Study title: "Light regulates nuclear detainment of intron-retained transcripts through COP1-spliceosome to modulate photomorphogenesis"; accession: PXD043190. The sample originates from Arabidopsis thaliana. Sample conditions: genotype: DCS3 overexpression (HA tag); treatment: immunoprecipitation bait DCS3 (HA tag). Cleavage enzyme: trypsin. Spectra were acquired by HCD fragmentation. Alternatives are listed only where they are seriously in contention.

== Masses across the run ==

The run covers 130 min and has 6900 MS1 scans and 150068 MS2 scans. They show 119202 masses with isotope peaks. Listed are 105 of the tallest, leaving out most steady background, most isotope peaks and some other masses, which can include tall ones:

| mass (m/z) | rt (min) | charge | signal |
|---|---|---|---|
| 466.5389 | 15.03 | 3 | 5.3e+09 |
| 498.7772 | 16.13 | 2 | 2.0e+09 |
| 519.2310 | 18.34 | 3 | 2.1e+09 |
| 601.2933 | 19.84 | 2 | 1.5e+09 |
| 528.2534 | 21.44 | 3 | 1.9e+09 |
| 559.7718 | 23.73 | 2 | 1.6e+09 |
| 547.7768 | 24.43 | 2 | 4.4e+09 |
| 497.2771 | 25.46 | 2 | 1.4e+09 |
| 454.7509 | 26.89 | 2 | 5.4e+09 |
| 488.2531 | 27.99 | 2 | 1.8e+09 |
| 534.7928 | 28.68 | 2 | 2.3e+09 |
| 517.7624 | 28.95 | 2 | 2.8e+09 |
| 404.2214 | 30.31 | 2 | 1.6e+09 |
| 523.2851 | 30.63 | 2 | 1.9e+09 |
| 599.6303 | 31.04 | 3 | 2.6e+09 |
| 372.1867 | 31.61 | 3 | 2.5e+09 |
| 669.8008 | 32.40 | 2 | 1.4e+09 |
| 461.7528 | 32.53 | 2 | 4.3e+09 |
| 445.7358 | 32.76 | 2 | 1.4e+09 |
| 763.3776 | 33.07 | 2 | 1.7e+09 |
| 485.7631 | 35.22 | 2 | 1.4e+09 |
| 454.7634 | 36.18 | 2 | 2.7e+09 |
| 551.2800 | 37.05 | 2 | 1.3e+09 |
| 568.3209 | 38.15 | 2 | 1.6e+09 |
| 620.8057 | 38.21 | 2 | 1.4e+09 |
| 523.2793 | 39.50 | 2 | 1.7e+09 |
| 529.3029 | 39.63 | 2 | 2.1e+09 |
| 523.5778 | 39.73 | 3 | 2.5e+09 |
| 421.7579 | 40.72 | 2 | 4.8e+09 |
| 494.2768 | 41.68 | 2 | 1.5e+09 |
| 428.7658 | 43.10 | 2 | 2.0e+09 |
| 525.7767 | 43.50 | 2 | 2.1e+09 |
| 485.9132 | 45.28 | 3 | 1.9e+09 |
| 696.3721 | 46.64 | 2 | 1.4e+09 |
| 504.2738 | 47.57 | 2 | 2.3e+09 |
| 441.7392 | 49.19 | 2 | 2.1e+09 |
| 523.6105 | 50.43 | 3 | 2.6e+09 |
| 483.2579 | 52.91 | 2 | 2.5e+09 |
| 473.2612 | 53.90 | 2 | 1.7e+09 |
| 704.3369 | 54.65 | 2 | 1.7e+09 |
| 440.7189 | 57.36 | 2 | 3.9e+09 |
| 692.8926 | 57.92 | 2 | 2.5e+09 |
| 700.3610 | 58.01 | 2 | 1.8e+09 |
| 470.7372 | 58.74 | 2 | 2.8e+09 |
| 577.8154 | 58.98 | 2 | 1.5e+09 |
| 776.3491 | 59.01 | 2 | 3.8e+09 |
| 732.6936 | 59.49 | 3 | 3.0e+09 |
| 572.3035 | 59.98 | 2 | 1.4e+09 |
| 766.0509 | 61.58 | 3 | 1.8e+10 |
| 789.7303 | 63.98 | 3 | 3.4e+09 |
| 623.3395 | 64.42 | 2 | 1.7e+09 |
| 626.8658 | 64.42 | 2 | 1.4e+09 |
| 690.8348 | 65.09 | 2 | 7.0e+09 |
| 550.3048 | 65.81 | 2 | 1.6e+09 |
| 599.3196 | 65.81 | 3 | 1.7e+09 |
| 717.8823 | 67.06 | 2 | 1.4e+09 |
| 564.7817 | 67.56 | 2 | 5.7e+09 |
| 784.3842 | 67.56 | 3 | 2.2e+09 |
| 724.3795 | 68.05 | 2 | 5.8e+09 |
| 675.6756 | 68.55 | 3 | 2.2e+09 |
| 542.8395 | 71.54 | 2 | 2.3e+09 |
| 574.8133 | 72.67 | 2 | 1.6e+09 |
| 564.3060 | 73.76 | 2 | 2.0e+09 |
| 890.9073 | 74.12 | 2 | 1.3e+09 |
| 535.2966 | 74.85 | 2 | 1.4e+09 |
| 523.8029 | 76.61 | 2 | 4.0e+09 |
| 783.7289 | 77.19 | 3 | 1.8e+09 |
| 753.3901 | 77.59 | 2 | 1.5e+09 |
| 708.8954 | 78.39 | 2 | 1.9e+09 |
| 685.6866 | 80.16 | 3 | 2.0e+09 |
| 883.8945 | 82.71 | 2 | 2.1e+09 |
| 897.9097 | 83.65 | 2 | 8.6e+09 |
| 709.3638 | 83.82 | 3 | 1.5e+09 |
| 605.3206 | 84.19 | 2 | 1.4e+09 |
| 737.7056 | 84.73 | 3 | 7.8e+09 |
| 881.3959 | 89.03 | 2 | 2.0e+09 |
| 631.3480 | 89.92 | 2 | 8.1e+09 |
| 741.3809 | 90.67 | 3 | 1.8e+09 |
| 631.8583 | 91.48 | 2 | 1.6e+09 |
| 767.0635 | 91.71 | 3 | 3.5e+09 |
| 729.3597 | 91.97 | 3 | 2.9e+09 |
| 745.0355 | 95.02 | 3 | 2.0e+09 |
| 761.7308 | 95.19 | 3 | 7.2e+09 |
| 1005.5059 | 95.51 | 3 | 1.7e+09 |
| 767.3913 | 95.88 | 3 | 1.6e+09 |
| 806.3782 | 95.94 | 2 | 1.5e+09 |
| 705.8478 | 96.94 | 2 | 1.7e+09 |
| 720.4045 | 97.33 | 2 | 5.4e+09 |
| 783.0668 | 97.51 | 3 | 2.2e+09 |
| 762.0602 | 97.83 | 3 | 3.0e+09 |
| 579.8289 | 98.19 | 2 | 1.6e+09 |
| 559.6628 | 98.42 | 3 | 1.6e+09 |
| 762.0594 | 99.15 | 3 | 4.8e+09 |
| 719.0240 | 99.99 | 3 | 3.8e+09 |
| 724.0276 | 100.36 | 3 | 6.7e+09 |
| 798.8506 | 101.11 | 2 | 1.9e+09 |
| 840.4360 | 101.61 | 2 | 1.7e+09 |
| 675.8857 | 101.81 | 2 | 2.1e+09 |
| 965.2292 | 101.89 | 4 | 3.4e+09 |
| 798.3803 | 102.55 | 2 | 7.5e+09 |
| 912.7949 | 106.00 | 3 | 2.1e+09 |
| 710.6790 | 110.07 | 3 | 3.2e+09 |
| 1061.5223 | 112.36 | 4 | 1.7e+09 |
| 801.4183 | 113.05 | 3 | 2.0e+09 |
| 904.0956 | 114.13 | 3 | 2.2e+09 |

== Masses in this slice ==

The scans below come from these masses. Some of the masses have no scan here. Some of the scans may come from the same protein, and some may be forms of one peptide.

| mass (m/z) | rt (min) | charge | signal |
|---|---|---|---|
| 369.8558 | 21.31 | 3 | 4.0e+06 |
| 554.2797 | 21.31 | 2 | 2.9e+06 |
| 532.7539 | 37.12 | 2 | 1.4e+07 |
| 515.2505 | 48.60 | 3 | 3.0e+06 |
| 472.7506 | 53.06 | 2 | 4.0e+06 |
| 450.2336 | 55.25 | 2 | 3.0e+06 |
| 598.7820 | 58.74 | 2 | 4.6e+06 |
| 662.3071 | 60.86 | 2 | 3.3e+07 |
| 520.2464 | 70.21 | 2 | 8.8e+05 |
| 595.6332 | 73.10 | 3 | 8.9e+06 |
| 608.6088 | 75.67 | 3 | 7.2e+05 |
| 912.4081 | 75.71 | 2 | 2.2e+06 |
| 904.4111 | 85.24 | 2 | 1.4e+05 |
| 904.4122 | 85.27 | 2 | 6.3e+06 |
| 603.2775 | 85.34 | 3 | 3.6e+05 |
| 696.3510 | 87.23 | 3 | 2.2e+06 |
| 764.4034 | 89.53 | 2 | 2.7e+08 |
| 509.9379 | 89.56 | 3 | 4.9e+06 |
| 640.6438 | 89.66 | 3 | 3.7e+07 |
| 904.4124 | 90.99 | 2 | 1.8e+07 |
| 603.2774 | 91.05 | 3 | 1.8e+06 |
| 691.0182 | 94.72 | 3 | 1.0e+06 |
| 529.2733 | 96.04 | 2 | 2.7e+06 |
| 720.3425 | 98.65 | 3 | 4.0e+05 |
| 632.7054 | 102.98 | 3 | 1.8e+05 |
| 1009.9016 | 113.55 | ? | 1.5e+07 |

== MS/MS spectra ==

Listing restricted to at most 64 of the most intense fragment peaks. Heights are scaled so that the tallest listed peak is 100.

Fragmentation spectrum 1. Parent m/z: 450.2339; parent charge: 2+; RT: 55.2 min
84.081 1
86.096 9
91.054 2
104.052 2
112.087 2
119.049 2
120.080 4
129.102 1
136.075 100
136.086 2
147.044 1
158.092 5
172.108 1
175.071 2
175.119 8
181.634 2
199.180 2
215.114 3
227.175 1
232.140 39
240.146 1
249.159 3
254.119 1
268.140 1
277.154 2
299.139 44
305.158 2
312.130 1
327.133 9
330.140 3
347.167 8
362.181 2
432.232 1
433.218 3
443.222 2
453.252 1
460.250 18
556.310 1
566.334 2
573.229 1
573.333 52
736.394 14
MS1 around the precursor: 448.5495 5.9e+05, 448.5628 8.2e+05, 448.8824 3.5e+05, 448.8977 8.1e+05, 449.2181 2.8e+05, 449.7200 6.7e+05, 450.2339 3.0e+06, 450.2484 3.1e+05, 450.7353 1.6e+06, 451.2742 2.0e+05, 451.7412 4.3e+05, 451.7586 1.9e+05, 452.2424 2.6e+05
Ranking:
* YYLLDGR (almost certain, 99%)
Annotated peaks: 86.096: L/I immonium, 112.087: R-NH3 immonium, 136.075: Y immonium, 158.092: y1-NH3, 175.119: y1, 199.180: internal-LL-CO, 215.114: y2-NH3, 227.175: internal-LL, 232.140: y2, 249.159: internal-YL-CO, 277.154: internal-YL, 299.139: a2, 327.133: b2, 330.140: y3-NH3, 347.167: y3, 443.222: y4-NH3, 460.250: y4, 556.310: y5-NH3, 573.333: y5, 736.394: y6

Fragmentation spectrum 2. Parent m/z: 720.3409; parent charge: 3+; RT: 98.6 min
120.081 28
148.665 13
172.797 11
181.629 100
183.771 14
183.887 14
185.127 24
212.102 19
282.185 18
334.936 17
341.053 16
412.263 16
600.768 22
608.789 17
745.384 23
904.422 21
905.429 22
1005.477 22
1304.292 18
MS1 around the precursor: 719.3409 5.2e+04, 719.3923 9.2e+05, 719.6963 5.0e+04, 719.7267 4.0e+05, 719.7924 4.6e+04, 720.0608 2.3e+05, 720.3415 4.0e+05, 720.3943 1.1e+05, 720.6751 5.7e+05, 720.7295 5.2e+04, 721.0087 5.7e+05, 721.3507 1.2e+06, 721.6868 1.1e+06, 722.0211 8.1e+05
Ranking:
* IAINMDPTSPNTFDNAYFK (highly likely, 90%)
Annotated peaks: 120.081: F immonium, 185.127: b2, 412.263: b4, 608.789: y10²⁺, 904.422: y7, 905.429: y7 iso1, 1005.477: y8

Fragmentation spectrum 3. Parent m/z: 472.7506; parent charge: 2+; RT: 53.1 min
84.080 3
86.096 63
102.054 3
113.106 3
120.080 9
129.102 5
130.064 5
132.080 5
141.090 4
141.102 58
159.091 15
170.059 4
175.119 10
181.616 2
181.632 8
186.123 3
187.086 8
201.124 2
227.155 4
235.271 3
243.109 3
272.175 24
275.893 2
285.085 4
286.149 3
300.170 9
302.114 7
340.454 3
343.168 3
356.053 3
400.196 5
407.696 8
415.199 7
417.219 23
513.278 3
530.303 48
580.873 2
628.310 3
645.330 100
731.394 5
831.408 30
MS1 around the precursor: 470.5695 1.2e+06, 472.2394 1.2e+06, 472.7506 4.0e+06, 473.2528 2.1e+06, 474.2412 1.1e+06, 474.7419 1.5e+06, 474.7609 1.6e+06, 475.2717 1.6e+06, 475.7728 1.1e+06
Ranking:
* IWDLGGQR (almost certain, 98%)
Annotated peaks: 86.096: L/I immonium, 159.091: W immonium, 175.119: y1, 243.109: internal-GGQ, 272.175: a2, 286.149: y2-NH3, 300.170: b2, 302.114: internal-WD, 343.168: y3-NH3, 400.196: y4-NH3, 407.696: y7-NH3²⁺, 415.199: b3, 417.219: y4, 513.278: y5-NH3, 530.303: y5, 645.330: y6, 831.408: y7

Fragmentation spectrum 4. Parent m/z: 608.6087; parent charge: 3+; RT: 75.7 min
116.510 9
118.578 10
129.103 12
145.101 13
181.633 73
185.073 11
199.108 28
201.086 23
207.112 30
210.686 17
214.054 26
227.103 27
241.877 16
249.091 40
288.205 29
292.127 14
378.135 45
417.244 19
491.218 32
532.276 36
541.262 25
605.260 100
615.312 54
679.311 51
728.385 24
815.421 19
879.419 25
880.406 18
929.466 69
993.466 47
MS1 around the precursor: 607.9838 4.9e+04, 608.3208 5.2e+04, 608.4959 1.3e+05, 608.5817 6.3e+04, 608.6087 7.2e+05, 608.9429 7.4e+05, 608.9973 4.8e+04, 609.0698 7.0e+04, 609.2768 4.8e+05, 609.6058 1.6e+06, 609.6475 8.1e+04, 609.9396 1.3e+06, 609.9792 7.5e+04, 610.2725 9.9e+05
Ranking:
* TM[+15.9949]EINPENSIM[+15.9949]DELR (almost certain, 99%)
Annotated peaks: 199.108: internal-PE-CO, 227.103: internal-PE, 249.091: b2, 288.205: y2, 378.135: b3, 417.244: y3, 491.218: b4, 532.276: y4, 541.262: b5-CH4SO, 605.260: b5, 615.312: y5-CH4SO, 679.311: y5, 879.419: y7, 929.466: y8-CH4SO, 993.466: y8

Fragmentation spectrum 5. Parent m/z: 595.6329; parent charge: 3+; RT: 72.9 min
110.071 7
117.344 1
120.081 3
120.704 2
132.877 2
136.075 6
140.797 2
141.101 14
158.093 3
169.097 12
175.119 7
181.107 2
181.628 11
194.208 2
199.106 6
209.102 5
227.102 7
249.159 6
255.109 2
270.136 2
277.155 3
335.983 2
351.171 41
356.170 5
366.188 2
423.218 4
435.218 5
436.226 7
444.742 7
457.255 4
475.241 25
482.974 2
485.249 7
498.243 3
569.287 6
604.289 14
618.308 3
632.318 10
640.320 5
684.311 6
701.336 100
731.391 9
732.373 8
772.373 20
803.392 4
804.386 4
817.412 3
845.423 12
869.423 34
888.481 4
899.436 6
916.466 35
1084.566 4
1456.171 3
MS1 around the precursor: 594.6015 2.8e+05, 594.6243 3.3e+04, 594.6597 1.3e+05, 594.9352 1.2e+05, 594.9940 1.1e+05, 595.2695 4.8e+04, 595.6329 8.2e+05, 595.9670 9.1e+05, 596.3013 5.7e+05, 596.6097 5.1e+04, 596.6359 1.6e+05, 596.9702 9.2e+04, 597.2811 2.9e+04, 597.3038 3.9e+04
Ranking:
* LYAHFVNAPAPEWNR (almost certain, 99%)
Annotated peaks: 110.071: H immonium, 120.081: F immonium, 136.075: Y immonium, 141.101: internal-AP-CO, 158.093: y1-NH3, 169.097: internal-AP, 175.119: y1, 181.107: internal-AH-CO, 199.106: internal-PE-CO, 209.102: internal-AH, 227.102: internal-PE, 249.159: a2, 277.155: b2, 351.171: y5²⁺, 356.170: internal-AHF, 423.218: b7²⁺, 435.218: y7²⁺, 457.255: a4, 475.241: y3, 485.249: b4, 498.243: internal-HFVN, 604.289: y4, 632.318: b5, 684.311: y5-NH3, 701.336: y5, 731.391: b6, 772.373: y6, 845.423: b7, 869.423: y7, 899.436: b8-NH3, 916.466: b8, 1084.566: b10

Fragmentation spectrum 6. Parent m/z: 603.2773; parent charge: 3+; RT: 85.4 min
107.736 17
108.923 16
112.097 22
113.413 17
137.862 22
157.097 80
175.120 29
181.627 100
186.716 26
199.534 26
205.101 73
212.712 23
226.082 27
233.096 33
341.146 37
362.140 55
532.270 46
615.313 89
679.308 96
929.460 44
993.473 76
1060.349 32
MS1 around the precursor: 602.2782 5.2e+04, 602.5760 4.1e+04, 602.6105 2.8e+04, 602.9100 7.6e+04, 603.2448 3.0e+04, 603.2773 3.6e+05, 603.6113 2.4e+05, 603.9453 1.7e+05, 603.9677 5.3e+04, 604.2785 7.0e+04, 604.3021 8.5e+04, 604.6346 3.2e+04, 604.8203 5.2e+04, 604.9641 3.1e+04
Against scan 4, the neutral mass is about 15.99 Da lighter. The peaks in common include that scan's y4, y5 and y8. Shifted by that mass: that scan's b2 to 233.096, b3 to 362.140.
Ranking:
* TMEINPENSIM[+15.9949]DELR (highly likely, 90%)
Annotated peaks: 175.120: y1, 205.101: a2, 233.096: b2, 341.146: internal-NPE, 362.140: b3, 532.270: y4, 615.313: y5-CH4SO, 679.308: y5, 993.473: y8

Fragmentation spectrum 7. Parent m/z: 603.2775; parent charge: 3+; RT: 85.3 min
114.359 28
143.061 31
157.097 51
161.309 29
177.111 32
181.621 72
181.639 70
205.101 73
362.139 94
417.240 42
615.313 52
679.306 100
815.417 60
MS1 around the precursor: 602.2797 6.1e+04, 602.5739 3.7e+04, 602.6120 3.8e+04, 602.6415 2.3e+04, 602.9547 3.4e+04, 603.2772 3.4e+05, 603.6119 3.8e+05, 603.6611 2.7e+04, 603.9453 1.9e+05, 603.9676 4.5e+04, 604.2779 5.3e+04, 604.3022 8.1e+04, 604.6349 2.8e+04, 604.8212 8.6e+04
Compared with scan 4, the neutral mass is about 15.99 Da lighter. Shared peaks include that scan's y3 and y5. Moved by the same mass: that scan's b3 to 362.139.
Ranking:
* TMEINPENSIM[+15.9949]DELR (about even, 60%)
* anything else (about even, 40%)
Annotated peaks: 205.101: a2, 362.139: b3, 417.240: y3, 615.313: y5-CH4SO, 679.306: y5

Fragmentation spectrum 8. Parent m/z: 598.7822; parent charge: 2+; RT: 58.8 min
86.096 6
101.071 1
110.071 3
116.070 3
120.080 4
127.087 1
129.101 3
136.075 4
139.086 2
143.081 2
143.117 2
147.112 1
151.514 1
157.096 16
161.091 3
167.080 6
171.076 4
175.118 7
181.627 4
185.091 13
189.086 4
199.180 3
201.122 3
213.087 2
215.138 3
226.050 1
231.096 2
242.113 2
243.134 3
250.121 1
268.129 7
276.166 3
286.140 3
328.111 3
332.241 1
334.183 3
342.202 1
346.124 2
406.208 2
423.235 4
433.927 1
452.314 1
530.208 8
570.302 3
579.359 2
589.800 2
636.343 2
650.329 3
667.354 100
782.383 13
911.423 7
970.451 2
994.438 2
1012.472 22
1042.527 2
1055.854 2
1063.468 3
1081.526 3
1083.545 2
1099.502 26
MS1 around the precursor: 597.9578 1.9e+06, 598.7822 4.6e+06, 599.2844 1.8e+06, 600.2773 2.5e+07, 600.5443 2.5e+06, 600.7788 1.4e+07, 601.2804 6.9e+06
Ranking:
* PSTEDPFFTR (almost certain, 99%)
Annotated peaks: 120.080: F immonium, 157.096: a2, 161.091: internal-ST-CO, 167.080: b2-H2O, 171.076: internal-ST-H2O, 175.118: y1, 185.091: b2, 189.086: internal-ST, 213.087: internal-DP, 231.096: internal-TE, 268.129: b3-H2O, 276.166: y2, 286.140: b3, 328.111: internal-TED-H2O, 334.183: y5²⁺, 346.124: internal-TED, 406.208: y3-NH3, 423.235: y3, 530.208: b5, 570.302: y4, 650.329: y5-NH3, 667.354: y5, 782.383: y6, 911.423: y7, 1012.472: y8, 1099.502: y9

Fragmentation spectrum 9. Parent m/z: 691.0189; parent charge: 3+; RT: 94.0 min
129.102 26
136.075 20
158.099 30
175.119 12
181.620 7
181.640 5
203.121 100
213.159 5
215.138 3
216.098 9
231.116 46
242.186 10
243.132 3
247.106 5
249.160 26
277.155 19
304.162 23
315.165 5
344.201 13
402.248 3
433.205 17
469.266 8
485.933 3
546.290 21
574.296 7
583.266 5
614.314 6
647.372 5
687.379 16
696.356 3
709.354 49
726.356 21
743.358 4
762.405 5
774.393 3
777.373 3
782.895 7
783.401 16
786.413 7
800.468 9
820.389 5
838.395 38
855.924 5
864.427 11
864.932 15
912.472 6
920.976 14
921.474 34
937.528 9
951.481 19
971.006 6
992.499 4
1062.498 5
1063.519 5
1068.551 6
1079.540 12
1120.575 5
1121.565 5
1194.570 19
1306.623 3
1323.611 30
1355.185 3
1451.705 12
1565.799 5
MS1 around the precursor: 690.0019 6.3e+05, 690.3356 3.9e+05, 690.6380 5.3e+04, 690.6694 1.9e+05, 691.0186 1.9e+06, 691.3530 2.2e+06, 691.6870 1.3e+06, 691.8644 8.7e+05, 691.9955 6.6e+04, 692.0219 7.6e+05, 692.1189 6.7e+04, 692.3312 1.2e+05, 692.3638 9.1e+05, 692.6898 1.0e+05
Ranking:
* MVLYLKEDQLEYLEER (almost certain, 99%)
Annotated peaks: 136.075: Y immonium, 175.119: y1, 203.121: a2, 213.159: internal-VL, 215.138: internal-LE-CO, 231.116: b2, 242.186: internal-LK, 243.132: internal-LE, 249.160: internal-LY-CO, 277.155: internal-LY, 304.162: y2, 344.201: b3, 433.205: y3, 546.290: y4, 614.314: y14³⁺, 709.354: y5, 726.356: y11²⁺, 782.895: y12²⁺, 820.389: y6-H2O, 838.395: y6, 855.924: y13-NH3²⁺, 864.427: y13²⁺, 864.932: y13²⁺ iso1, 920.976: y14²⁺, 951.481: y7, 1079.540: y8, 1120.575: b9, 1194.570: y9, 1323.611: y10, 1451.705: y11

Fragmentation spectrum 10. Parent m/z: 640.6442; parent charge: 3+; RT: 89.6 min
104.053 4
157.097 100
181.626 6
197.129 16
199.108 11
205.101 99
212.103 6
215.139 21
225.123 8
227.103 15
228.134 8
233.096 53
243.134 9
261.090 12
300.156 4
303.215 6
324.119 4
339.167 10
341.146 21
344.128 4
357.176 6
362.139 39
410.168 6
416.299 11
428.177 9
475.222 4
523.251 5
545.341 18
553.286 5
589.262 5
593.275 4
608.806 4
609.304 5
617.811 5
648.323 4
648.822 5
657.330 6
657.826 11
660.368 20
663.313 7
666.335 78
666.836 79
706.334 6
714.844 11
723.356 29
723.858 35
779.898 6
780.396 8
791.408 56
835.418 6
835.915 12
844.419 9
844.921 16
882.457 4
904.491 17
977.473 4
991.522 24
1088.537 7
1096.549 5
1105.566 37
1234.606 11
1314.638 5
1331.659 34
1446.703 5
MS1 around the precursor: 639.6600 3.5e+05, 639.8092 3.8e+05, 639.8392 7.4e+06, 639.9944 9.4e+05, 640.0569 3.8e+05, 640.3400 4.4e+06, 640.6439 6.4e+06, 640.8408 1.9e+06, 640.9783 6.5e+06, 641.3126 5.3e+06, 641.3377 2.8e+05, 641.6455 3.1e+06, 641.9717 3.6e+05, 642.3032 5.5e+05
Compared with scan 6, the neutral mass is about 112.10 Da heavier. Shared peaks include that scan's b2 and b3. Shifted by that mass: that scan's y5 to 791.408 (y6 here), y8 to 1105.566 (y9 here).
Ranking:
* TMEINPENSIMDELRK (almost certain, 99%)
Annotated peaks: 104.053: M immonium, 199.108: internal-PE-CO, 205.101: a2, 212.103: internal-NP, 215.139: internal-EI-CO, 225.123: internal-EI-H2O, 227.103: internal-PE, 228.134: internal-IN, 233.096: b2, 243.134: internal-EI, 261.090: internal-ME, 303.215: y2, 339.167: internal-EIN-H2O, 341.146: internal-NPE, 344.128: b3-H2O, 357.176: internal-EIN, 362.139: b3, 416.299: y3, 428.177: internal-PENS, 475.222: b4, 545.341: y4, 553.286: y9²⁺, 589.262: b5, 608.806: y10-H2O²⁺, 609.304: y10-H2O²⁺ iso1, 617.811: y10²⁺, 657.330: y11-H2O²⁺, 657.826: y11-NH3²⁺, 660.368: y5, 666.335: y11²⁺, 666.836: y11²⁺ iso1, 714.844: y12-NH3²⁺, 723.356: y12²⁺, 723.858: y12²⁺ iso1, 779.898: y13²⁺, 780.396: y13²⁺ iso1, 791.408: y6, 835.418: y14-H2O²⁺, 844.419: y14²⁺, 844.921: y14²⁺ iso1, 904.491: y7, 991.522: y8, 1088.537: y9-NH3, 1105.566: y9, 1234.606: y10, 1314.638: y11-NH3, 1331.659: y11

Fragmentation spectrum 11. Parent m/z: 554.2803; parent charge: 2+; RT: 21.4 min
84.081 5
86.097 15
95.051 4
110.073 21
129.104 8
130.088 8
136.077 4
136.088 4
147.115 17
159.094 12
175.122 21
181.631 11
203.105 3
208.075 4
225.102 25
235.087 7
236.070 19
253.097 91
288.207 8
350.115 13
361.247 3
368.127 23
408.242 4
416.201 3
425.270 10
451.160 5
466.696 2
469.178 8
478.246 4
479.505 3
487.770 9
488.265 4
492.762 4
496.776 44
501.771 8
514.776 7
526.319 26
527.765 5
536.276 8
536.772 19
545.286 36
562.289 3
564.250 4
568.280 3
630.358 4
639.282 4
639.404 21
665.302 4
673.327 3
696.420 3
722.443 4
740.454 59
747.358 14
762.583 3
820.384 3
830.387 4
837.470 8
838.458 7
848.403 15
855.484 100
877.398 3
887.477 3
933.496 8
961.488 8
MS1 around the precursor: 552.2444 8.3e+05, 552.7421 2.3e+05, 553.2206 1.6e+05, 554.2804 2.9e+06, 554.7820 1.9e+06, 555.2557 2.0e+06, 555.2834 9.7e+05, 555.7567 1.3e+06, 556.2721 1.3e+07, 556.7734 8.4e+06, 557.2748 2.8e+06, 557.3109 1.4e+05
Ranking:
* DHDTLTHLR (almost certain, 99%)
Annotated peaks: 86.097: L/I immonium, 110.073: H immonium, 175.122: y1, 225.102: a2, 235.087: b2-H2O, 253.097: b2, 288.207: y2, 350.115: b3-H2O, 368.127: b3, 408.242: y3-NH3, 425.270: y3, 451.160: b4-H2O, 469.178: b4, 487.770: y8-H2O²⁺, 488.265: y8-NH3²⁺, 496.776: y8²⁺, 526.319: y4, 545.286: precursor-H2O²⁺, 564.250: b5-H2O, 639.404: y5, 665.302: b6-H2O, 722.443: y6-H2O, 740.454: y6, 837.470: y7-H2O, 838.458: y7-NH3, 855.484: y7

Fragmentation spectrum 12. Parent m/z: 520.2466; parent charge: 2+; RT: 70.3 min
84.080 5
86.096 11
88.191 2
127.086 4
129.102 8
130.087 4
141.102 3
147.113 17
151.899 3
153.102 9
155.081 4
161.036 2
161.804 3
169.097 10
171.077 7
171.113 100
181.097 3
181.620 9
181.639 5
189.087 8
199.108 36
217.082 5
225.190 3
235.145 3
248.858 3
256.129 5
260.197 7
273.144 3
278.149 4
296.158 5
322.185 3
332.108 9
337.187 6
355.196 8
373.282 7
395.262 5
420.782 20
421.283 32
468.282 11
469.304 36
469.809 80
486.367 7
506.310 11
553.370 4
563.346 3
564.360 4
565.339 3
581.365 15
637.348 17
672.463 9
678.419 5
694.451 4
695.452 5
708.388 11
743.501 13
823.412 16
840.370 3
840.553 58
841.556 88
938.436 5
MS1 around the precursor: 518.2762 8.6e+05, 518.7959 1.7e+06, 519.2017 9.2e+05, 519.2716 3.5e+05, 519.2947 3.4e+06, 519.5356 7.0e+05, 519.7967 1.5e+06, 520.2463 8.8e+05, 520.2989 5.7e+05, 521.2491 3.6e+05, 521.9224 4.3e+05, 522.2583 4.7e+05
Ranking:
* TDDAMALFR (highly likely, 90%)
Annotated peaks: 86.096: L/I immonium, 189.087: a2, 217.082: b2, 322.185: y2, 332.108: b3, 506.310: y4, 637.348: y5, 708.388: y6, 823.412: y7, 938.436: y8
Further peaks fit a co-eluting peptide: TPPASVLLLK [z=2] - 147.113: y1, 199.108: b2, 260.197: y2, 296.158: b3, 373.282: y3, 486.367: y4, 672.463: y6, 743.501: y7, 840.553: y8

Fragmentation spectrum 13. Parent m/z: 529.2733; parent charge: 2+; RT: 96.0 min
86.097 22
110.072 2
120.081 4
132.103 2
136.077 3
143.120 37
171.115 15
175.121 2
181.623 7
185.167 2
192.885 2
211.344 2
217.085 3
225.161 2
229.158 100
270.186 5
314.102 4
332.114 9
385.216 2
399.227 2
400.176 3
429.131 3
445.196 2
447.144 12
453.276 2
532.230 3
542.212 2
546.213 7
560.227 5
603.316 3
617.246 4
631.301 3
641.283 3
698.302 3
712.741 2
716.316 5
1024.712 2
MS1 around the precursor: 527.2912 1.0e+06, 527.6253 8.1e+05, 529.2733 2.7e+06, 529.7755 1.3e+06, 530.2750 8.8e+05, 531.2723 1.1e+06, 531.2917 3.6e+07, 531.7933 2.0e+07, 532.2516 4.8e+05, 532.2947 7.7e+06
Ranking:
* GIVDSEDLPL (almost certain, 99%)
Annotated peaks: 86.097: L/I immonium, 132.103: y1, 143.120: a2, 171.115: b2, 217.085: internal-SE, 229.158: y2, 270.186: b3, 314.102: internal-DSE-H2O, 332.114: internal-DSE, 385.216: b4, 447.144: internal-DSED, 698.302: b7-H2O, 716.316: b7

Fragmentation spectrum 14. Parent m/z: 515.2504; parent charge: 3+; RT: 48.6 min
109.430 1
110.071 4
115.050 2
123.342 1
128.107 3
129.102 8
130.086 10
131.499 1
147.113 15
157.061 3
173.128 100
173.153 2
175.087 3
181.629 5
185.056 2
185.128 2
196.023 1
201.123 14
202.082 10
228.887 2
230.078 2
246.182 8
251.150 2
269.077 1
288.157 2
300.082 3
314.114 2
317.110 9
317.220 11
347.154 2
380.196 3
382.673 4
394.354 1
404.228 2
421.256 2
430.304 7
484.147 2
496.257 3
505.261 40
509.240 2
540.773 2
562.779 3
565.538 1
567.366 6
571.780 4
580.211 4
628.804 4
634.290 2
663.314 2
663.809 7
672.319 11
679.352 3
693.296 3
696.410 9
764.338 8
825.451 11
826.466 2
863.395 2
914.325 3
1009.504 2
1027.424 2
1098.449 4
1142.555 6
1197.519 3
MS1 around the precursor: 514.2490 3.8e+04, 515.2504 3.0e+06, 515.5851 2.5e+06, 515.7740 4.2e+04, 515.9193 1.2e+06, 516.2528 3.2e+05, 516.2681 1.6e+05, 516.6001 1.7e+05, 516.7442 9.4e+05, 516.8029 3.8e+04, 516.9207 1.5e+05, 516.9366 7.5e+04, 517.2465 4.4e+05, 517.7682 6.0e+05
Ranking:
* SLSNDW[+15.9949]EEHLAVK (more likely than not, 75%)
* anything else (less likely, 25%)
Annotated peaks: 110.071: H immonium, 129.102: y1-H2O, 130.086: y1-NH3, 147.113: y1, 173.128: a2, 185.128: internal-LA, 201.123: b2, 202.082: internal-SN, 230.078: internal-ND, 246.182: y2, 251.150: internal-HL, 288.157: b3, 317.110: internal-SND, 317.220: y3, 380.196: internal-EHL, 404.228: y7-H2O²⁺, 421.256: internal-HLAV, 430.304: y4, 505.261: y8-H2O²⁺, 509.240: internal-EEHL, 562.779: y9-H2O²⁺, 567.366: y5, 571.780: y9²⁺, 628.804: y10²⁺, 663.314: y11-H2O²⁺, 663.809: y11-NH3²⁺, 672.319: y11²⁺, 696.410: y6, 825.451: y7, 1009.504: y8-H2O, 1142.555: y9

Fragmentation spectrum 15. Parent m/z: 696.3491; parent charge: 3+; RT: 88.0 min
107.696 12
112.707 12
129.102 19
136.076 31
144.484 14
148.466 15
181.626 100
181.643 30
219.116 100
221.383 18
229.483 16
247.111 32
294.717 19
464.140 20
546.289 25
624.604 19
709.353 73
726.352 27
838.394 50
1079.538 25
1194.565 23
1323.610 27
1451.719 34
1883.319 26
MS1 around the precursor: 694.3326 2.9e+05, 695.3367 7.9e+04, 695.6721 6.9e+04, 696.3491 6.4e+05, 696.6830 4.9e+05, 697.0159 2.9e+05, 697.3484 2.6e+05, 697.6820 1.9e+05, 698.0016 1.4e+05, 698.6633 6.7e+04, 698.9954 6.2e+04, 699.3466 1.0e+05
Against scan 9, this peptide measures about 15.99 Da heavier. Shared peaks include scan 9's y4, y5, y6, y8, y9, y10 and y11²⁺. Moved by the same mass: scan 9's b2 to 247.111.
Ranking:
* M[+15.9949]VLYLKEDQLEYLEER (almost certain, 99%)
Annotated peaks: 136.076: Y immonium, 219.116: a2, 247.111: b2, 546.289: y4, 709.353: y5, 726.352: y11²⁺, 838.394: y6, 1079.538: y8, 1194.565: y9, 1323.610: y10

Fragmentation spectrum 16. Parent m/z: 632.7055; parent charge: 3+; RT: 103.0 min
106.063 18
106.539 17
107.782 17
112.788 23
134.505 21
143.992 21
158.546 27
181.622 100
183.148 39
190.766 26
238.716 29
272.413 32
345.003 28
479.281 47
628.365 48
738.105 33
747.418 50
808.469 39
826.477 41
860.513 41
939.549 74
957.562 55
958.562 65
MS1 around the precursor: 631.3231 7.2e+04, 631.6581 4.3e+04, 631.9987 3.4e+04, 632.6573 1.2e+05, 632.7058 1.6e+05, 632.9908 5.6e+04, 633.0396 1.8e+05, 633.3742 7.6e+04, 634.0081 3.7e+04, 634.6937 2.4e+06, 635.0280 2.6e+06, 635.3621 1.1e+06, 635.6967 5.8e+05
Ranking:
* KGLLTDPTLPLLTDSALK (highly likely, 90%)
Annotated peaks: 479.281: y9²⁺, 628.365: b6, 747.418: y7, 808.469: b8-H2O, 826.477: b8, 860.513: y8, 939.549: b9, 957.562: y9, 958.562: y9 iso1

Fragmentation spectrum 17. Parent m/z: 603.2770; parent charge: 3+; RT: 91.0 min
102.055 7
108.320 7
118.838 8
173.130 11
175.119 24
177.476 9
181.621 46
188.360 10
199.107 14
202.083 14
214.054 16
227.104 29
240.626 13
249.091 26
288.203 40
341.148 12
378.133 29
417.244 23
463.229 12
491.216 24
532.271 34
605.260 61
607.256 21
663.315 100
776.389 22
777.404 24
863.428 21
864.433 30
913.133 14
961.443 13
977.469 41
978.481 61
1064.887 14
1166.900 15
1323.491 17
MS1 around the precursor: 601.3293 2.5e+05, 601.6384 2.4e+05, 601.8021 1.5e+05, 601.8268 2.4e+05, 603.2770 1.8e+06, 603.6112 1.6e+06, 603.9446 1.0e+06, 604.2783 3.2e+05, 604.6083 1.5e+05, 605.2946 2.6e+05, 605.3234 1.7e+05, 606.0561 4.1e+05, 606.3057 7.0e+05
Against scan 4, this peptide measures about 16.00 Da lighter. The peaks in common include that scan's b2, b3, b4, b5, y2, y3 and y4. Moved by the same mass: scan 4's y5 to 663.315, y7 to 863.428, y8 to 977.469.
Ranking:
* TM[+15.9949]EINPENSIMDELR (almost certain, 99%)
Annotated peaks: 102.055: E immonium, 175.119: y1, 199.107: internal-PE-CO, 202.083: internal-NS, 227.104: internal-PE, 249.091: b2, 288.203: y2, 341.148: internal-NPE, 378.133: b3, 417.244: y3, 491.216: b4, 532.271: y4, 605.260: b5, 663.315: y5, 776.389: y6, 863.428: y7, 977.469: y8

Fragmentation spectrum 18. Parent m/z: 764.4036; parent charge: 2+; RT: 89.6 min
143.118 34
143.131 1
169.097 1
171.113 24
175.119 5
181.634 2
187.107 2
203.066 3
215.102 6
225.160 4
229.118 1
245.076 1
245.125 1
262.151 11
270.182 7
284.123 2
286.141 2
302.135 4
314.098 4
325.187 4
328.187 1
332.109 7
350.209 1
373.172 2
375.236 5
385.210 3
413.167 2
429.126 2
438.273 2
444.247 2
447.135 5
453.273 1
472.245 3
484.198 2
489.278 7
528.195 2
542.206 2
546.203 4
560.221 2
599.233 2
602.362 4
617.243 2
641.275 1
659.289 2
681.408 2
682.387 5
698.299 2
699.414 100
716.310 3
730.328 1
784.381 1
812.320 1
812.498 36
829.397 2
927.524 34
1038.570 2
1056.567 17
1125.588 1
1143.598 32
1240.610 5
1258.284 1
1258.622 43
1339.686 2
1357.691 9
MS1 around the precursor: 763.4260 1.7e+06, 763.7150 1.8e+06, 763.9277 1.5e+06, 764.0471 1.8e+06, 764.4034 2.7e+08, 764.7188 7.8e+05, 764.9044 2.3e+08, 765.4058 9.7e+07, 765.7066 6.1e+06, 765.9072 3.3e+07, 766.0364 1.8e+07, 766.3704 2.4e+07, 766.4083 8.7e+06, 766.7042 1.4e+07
Relative to scan 13, this peptide measures about 470.26 Da heavier. The peaks in common include that scan's b2, b3, b4 and b7. Moved by the same mass: scan 13's y1 to 602.362 (y5 here), y2 to 699.414 (y6 here).
Ranking:
* GIVDSEDLPLNISR (almost certain, 99%)
Annotated peaks: 143.118: a2, 171.113: b2, 175.119: y1, 187.107: internal-VD-CO, 203.066: internal-DS, 215.102: internal-VD, 229.118: internal-DL, 245.076: internal-ED, 245.125: y2-NH3, 262.151: y2, 270.182: b3, 284.123: internal-VDS-H2O, 302.135: internal-VDS, 314.098: internal-DSE-H2O, 325.187: internal-PLN, 328.187: internal-IVD, 332.109: internal-DSE, 375.236: y3, 385.210: b4, 438.273: internal-LPLN, 444.247: a5, 447.135: internal-DSED, 472.245: b5, 489.278: y4, 602.362: y5, 681.408: y6-H2O, 682.387: y6-NH3, 698.299: b7-H2O, 699.414: y6, 716.310: b7, 812.498: y7, 829.397: b8, 927.524: y8, 1056.567: y9, 1125.588: y10-H2O, 1143.598: y10, 1240.610: y11-H2O, 1258.622: y11, 1339.686: y12-H2O, 1357.691: y12

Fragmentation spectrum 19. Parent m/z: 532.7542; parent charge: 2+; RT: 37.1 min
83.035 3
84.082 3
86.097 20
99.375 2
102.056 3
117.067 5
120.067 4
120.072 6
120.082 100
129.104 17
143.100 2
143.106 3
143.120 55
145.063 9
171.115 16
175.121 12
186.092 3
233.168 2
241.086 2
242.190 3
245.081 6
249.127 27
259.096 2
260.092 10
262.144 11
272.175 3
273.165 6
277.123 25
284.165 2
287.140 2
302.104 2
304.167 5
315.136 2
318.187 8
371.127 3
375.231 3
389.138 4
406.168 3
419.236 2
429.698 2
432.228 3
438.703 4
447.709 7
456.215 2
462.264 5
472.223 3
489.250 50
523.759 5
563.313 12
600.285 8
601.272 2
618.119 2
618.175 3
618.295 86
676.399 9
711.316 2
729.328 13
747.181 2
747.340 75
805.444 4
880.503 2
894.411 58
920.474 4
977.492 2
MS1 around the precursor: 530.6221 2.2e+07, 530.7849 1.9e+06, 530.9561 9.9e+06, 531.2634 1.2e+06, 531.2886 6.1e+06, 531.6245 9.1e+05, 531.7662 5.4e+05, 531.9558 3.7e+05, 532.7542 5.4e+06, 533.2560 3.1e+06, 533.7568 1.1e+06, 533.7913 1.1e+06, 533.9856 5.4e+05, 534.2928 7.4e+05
Ranking:
* SGDELTSLKD (highly likely, 90%)
Annotated peaks: 84.082: K-NH3 immonium, 86.097: L/I immonium, 102.056: E immonium, 117.067: a2, 145.063: b2, 260.092: b3, 262.144: y2, 302.104: internal-GDE, 371.127: b4-H2O, 375.231: y3, 389.138: b4, 462.264: y4, 489.250: y9²⁺, 523.759: precursor-H2O²⁺, 563.313: y5, 676.399: y6, 805.444: y7, 920.474: y8, 977.492: y9

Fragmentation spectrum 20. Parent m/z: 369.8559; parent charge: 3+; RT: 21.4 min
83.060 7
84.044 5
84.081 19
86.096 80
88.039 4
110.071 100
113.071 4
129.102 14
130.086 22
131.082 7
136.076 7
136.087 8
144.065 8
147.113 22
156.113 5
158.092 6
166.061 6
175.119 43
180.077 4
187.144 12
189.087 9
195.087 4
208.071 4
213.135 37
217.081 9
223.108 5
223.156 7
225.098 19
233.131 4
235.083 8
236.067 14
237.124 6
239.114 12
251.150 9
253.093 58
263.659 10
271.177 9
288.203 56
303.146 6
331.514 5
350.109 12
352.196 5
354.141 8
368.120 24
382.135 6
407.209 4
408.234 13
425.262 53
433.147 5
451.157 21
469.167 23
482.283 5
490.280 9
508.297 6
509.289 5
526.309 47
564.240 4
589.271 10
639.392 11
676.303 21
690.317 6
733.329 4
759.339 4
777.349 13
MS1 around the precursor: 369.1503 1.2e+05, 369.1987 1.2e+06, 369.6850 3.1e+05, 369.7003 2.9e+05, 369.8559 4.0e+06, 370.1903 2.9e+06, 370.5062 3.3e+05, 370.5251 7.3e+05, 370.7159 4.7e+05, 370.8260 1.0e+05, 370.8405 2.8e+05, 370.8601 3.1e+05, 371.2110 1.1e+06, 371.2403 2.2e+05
The same neutral mass as scan 11, in a different charge state and at about the same time. The peaks in common include scan 11's b2, b3, b4, y1, y2, y3, y4 and y5.
Ranking:
* DHDTLTHLR (almost certain, 99%)
Annotated peaks: 86.096: L/I immonium, 88.039: a1, 110.071: H immonium, 158.092: y1-NH3, 175.119: y1, 189.087: internal-DT-CO, 213.135: y3²⁺, 217.081: internal-DT, 223.156: internal-HL-CO, 225.098: a2, 235.083: b2-H2O, 239.114: internal-TH, 251.150: internal-HL, 253.093: b2, 263.659: y4²⁺, 271.177: y2-NH3, 288.203: y2, 331.514: y8³⁺, 350.109: b3-H2O, 352.196: internal-LTH, 354.141: internal-HDT, 368.120: b3, 408.234: y3-NH3, 425.262: y3, 451.157: b4-H2O, 469.167: b4, 508.297: y4-H2O, 526.309: y4, 564.240: b5-H2O, 639.392: y5

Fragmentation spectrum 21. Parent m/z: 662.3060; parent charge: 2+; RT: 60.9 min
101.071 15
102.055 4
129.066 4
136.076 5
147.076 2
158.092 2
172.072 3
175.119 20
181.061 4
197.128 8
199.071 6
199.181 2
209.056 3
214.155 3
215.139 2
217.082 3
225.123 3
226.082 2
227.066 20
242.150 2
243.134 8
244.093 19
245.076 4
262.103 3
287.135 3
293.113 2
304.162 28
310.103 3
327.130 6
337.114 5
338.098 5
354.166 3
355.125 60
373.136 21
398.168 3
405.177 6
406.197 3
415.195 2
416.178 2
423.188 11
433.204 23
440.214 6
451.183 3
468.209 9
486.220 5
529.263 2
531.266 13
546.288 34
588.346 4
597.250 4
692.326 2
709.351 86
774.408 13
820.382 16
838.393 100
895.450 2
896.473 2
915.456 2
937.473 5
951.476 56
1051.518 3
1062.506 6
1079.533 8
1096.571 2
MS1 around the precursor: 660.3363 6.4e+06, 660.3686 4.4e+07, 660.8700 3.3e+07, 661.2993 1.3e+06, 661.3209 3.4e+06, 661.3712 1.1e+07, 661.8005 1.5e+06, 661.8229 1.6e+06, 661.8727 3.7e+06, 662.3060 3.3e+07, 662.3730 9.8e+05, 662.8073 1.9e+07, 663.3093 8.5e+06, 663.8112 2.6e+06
Against scan 9, the neutral mass is about 747.44 Da lighter. Recurring here: scan 9's y1, y2, y3, y4, y5, y6, y7 and y8. Moved by the same mass: that scan's b9 to 373.136 (b3 here).
Ranking:
* EDQLEYLEER (almost certain, 99%)
Annotated peaks: 101.071: Q immonium, 102.055: a1, 136.076: Y immonium, 158.092: y1-NH3, 175.119: y1, 214.155: internal-QL-CO, 215.139: internal-LE-CO, 217.082: a2, 225.123: internal-LE-H2O, 227.066: b2-H2O, 242.150: internal-QL, 243.134: internal-LE, 244.093: internal-DQ, 245.076: b2, 287.135: y2-NH3, 293.113: internal-EY, 304.162: y2, 355.125: b3-H2O, 373.136: b3, 406.197: internal-LEY, 415.195: y3-H2O, 416.178: y3-NH3, 433.204: y3, 468.209: b4-H2O, 486.220: b4, 529.263: y4-NH3, 531.266: y8-H2O²⁺, 546.288: y4, 597.250: b5-H2O, 692.326: y5-NH3, 709.351: y5, 820.382: y6-H2O, 838.393: y6, 951.476: y7, 1062.506: y8-NH3, 1079.533: y8

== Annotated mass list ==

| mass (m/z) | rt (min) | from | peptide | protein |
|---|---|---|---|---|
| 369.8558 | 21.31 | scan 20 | DHDTLTHLR | At3g63540 |
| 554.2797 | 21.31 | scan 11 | DHDTLTHLR | At3g63540 |
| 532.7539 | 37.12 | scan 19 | SGDELTSLKD | HSP90-2 (or a close relative) |
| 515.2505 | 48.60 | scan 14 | SLSNDW[+15.9949]EEHLAVK (uncertain) | HSP90-2 (or a close relative), if the peptide is right |
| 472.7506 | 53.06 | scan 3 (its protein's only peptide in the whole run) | IWDLGGQR | ARL8C (rests on one peptide) |
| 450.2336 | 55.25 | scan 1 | YYLLDGR | ENODL19 |
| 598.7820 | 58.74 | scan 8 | PSTEDPFFTR | HP30-1 |
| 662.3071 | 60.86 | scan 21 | EDQLEYLEER | HSP90-2 |
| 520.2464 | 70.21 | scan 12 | TDDAMALFR | At1g79080 |
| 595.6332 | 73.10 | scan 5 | LYAHFVNAPAPEWNR | At3g63540 |
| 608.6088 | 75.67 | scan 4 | TM[+15.9949]EINPENSIM[+15.9949]DELR | HSP90-2 (or a close relative) |
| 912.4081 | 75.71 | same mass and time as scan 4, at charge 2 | TM[+15.9949]EINPENSIM[+15.9949]DELR | HSP90-2 (or a close relative) |
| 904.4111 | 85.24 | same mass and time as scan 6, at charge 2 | TMEINPENSIM[+15.9949]DELR | HSP90-2 (or a close relative) |
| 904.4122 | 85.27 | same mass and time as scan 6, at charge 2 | TMEINPENSIM[+15.9949]DELR | HSP90-2 (or a close relative) |
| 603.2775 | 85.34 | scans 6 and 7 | TMEINPENSIM[+15.9949]DELR | HSP90-2 (or a close relative) |
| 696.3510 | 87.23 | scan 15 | M[+15.9949]VLYLKEDQLEYLEER | HSP90-2 |
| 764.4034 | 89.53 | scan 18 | GIVDSEDLPLNISR | HSP90-2 (or a close relative) |
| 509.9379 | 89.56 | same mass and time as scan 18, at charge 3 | GIVDSEDLPLNISR | HSP90-2 (or a close relative) |
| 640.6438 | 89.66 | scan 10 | TMEINPENSIMDELRK | HSP90-2 (or a close relative) |
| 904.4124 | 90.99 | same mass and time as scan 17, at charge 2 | TM[+15.9949]EINPENSIMDELR | HSP90-2 (or a close relative) |
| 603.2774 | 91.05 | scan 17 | TM[+15.9949]EINPENSIMDELR | HSP90-2 (or a close relative) |
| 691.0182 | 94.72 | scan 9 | MVLYLKEDQLEYLEER | HSP90-2 |
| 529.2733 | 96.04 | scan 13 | GIVDSEDLPL | HSP90-2 (or a close relative) |
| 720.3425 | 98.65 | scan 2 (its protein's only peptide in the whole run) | IAINMDPTSPNTFDNAYFK | PER16 (rests on one peptide) |
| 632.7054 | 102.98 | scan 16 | KGLLTDPTLPLLTDSALK | HP30-1 |
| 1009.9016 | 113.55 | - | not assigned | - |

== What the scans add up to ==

- Scans 4, 6, 9, 10, 13, 15, 17, 18, 19 and 21: 7 peptides of Heat shock protein 90-2 (HSP90-2, P55737). These scans cover residues 174-189, 358-371, 441-450 and 604-619 of its 699 residues. 5 of the peptides could also come from a close relative. Scans 7 and 14 may belong here too.
- Scans 5, 11 and 20: 2 peptides of Thylakoid lumenal 19 kDa protein, chloroplastic (At3g63540, P82658). These scans cover residues 197-220 of its 229 residues.
- Scans 8 and 16: 2 peptides of Chloroplastic import inner membrane translocase subunit HP30-1 (HP30-1, Q9SCK3). These scans cover residues 189-198 and 217-234 of its 261 residues.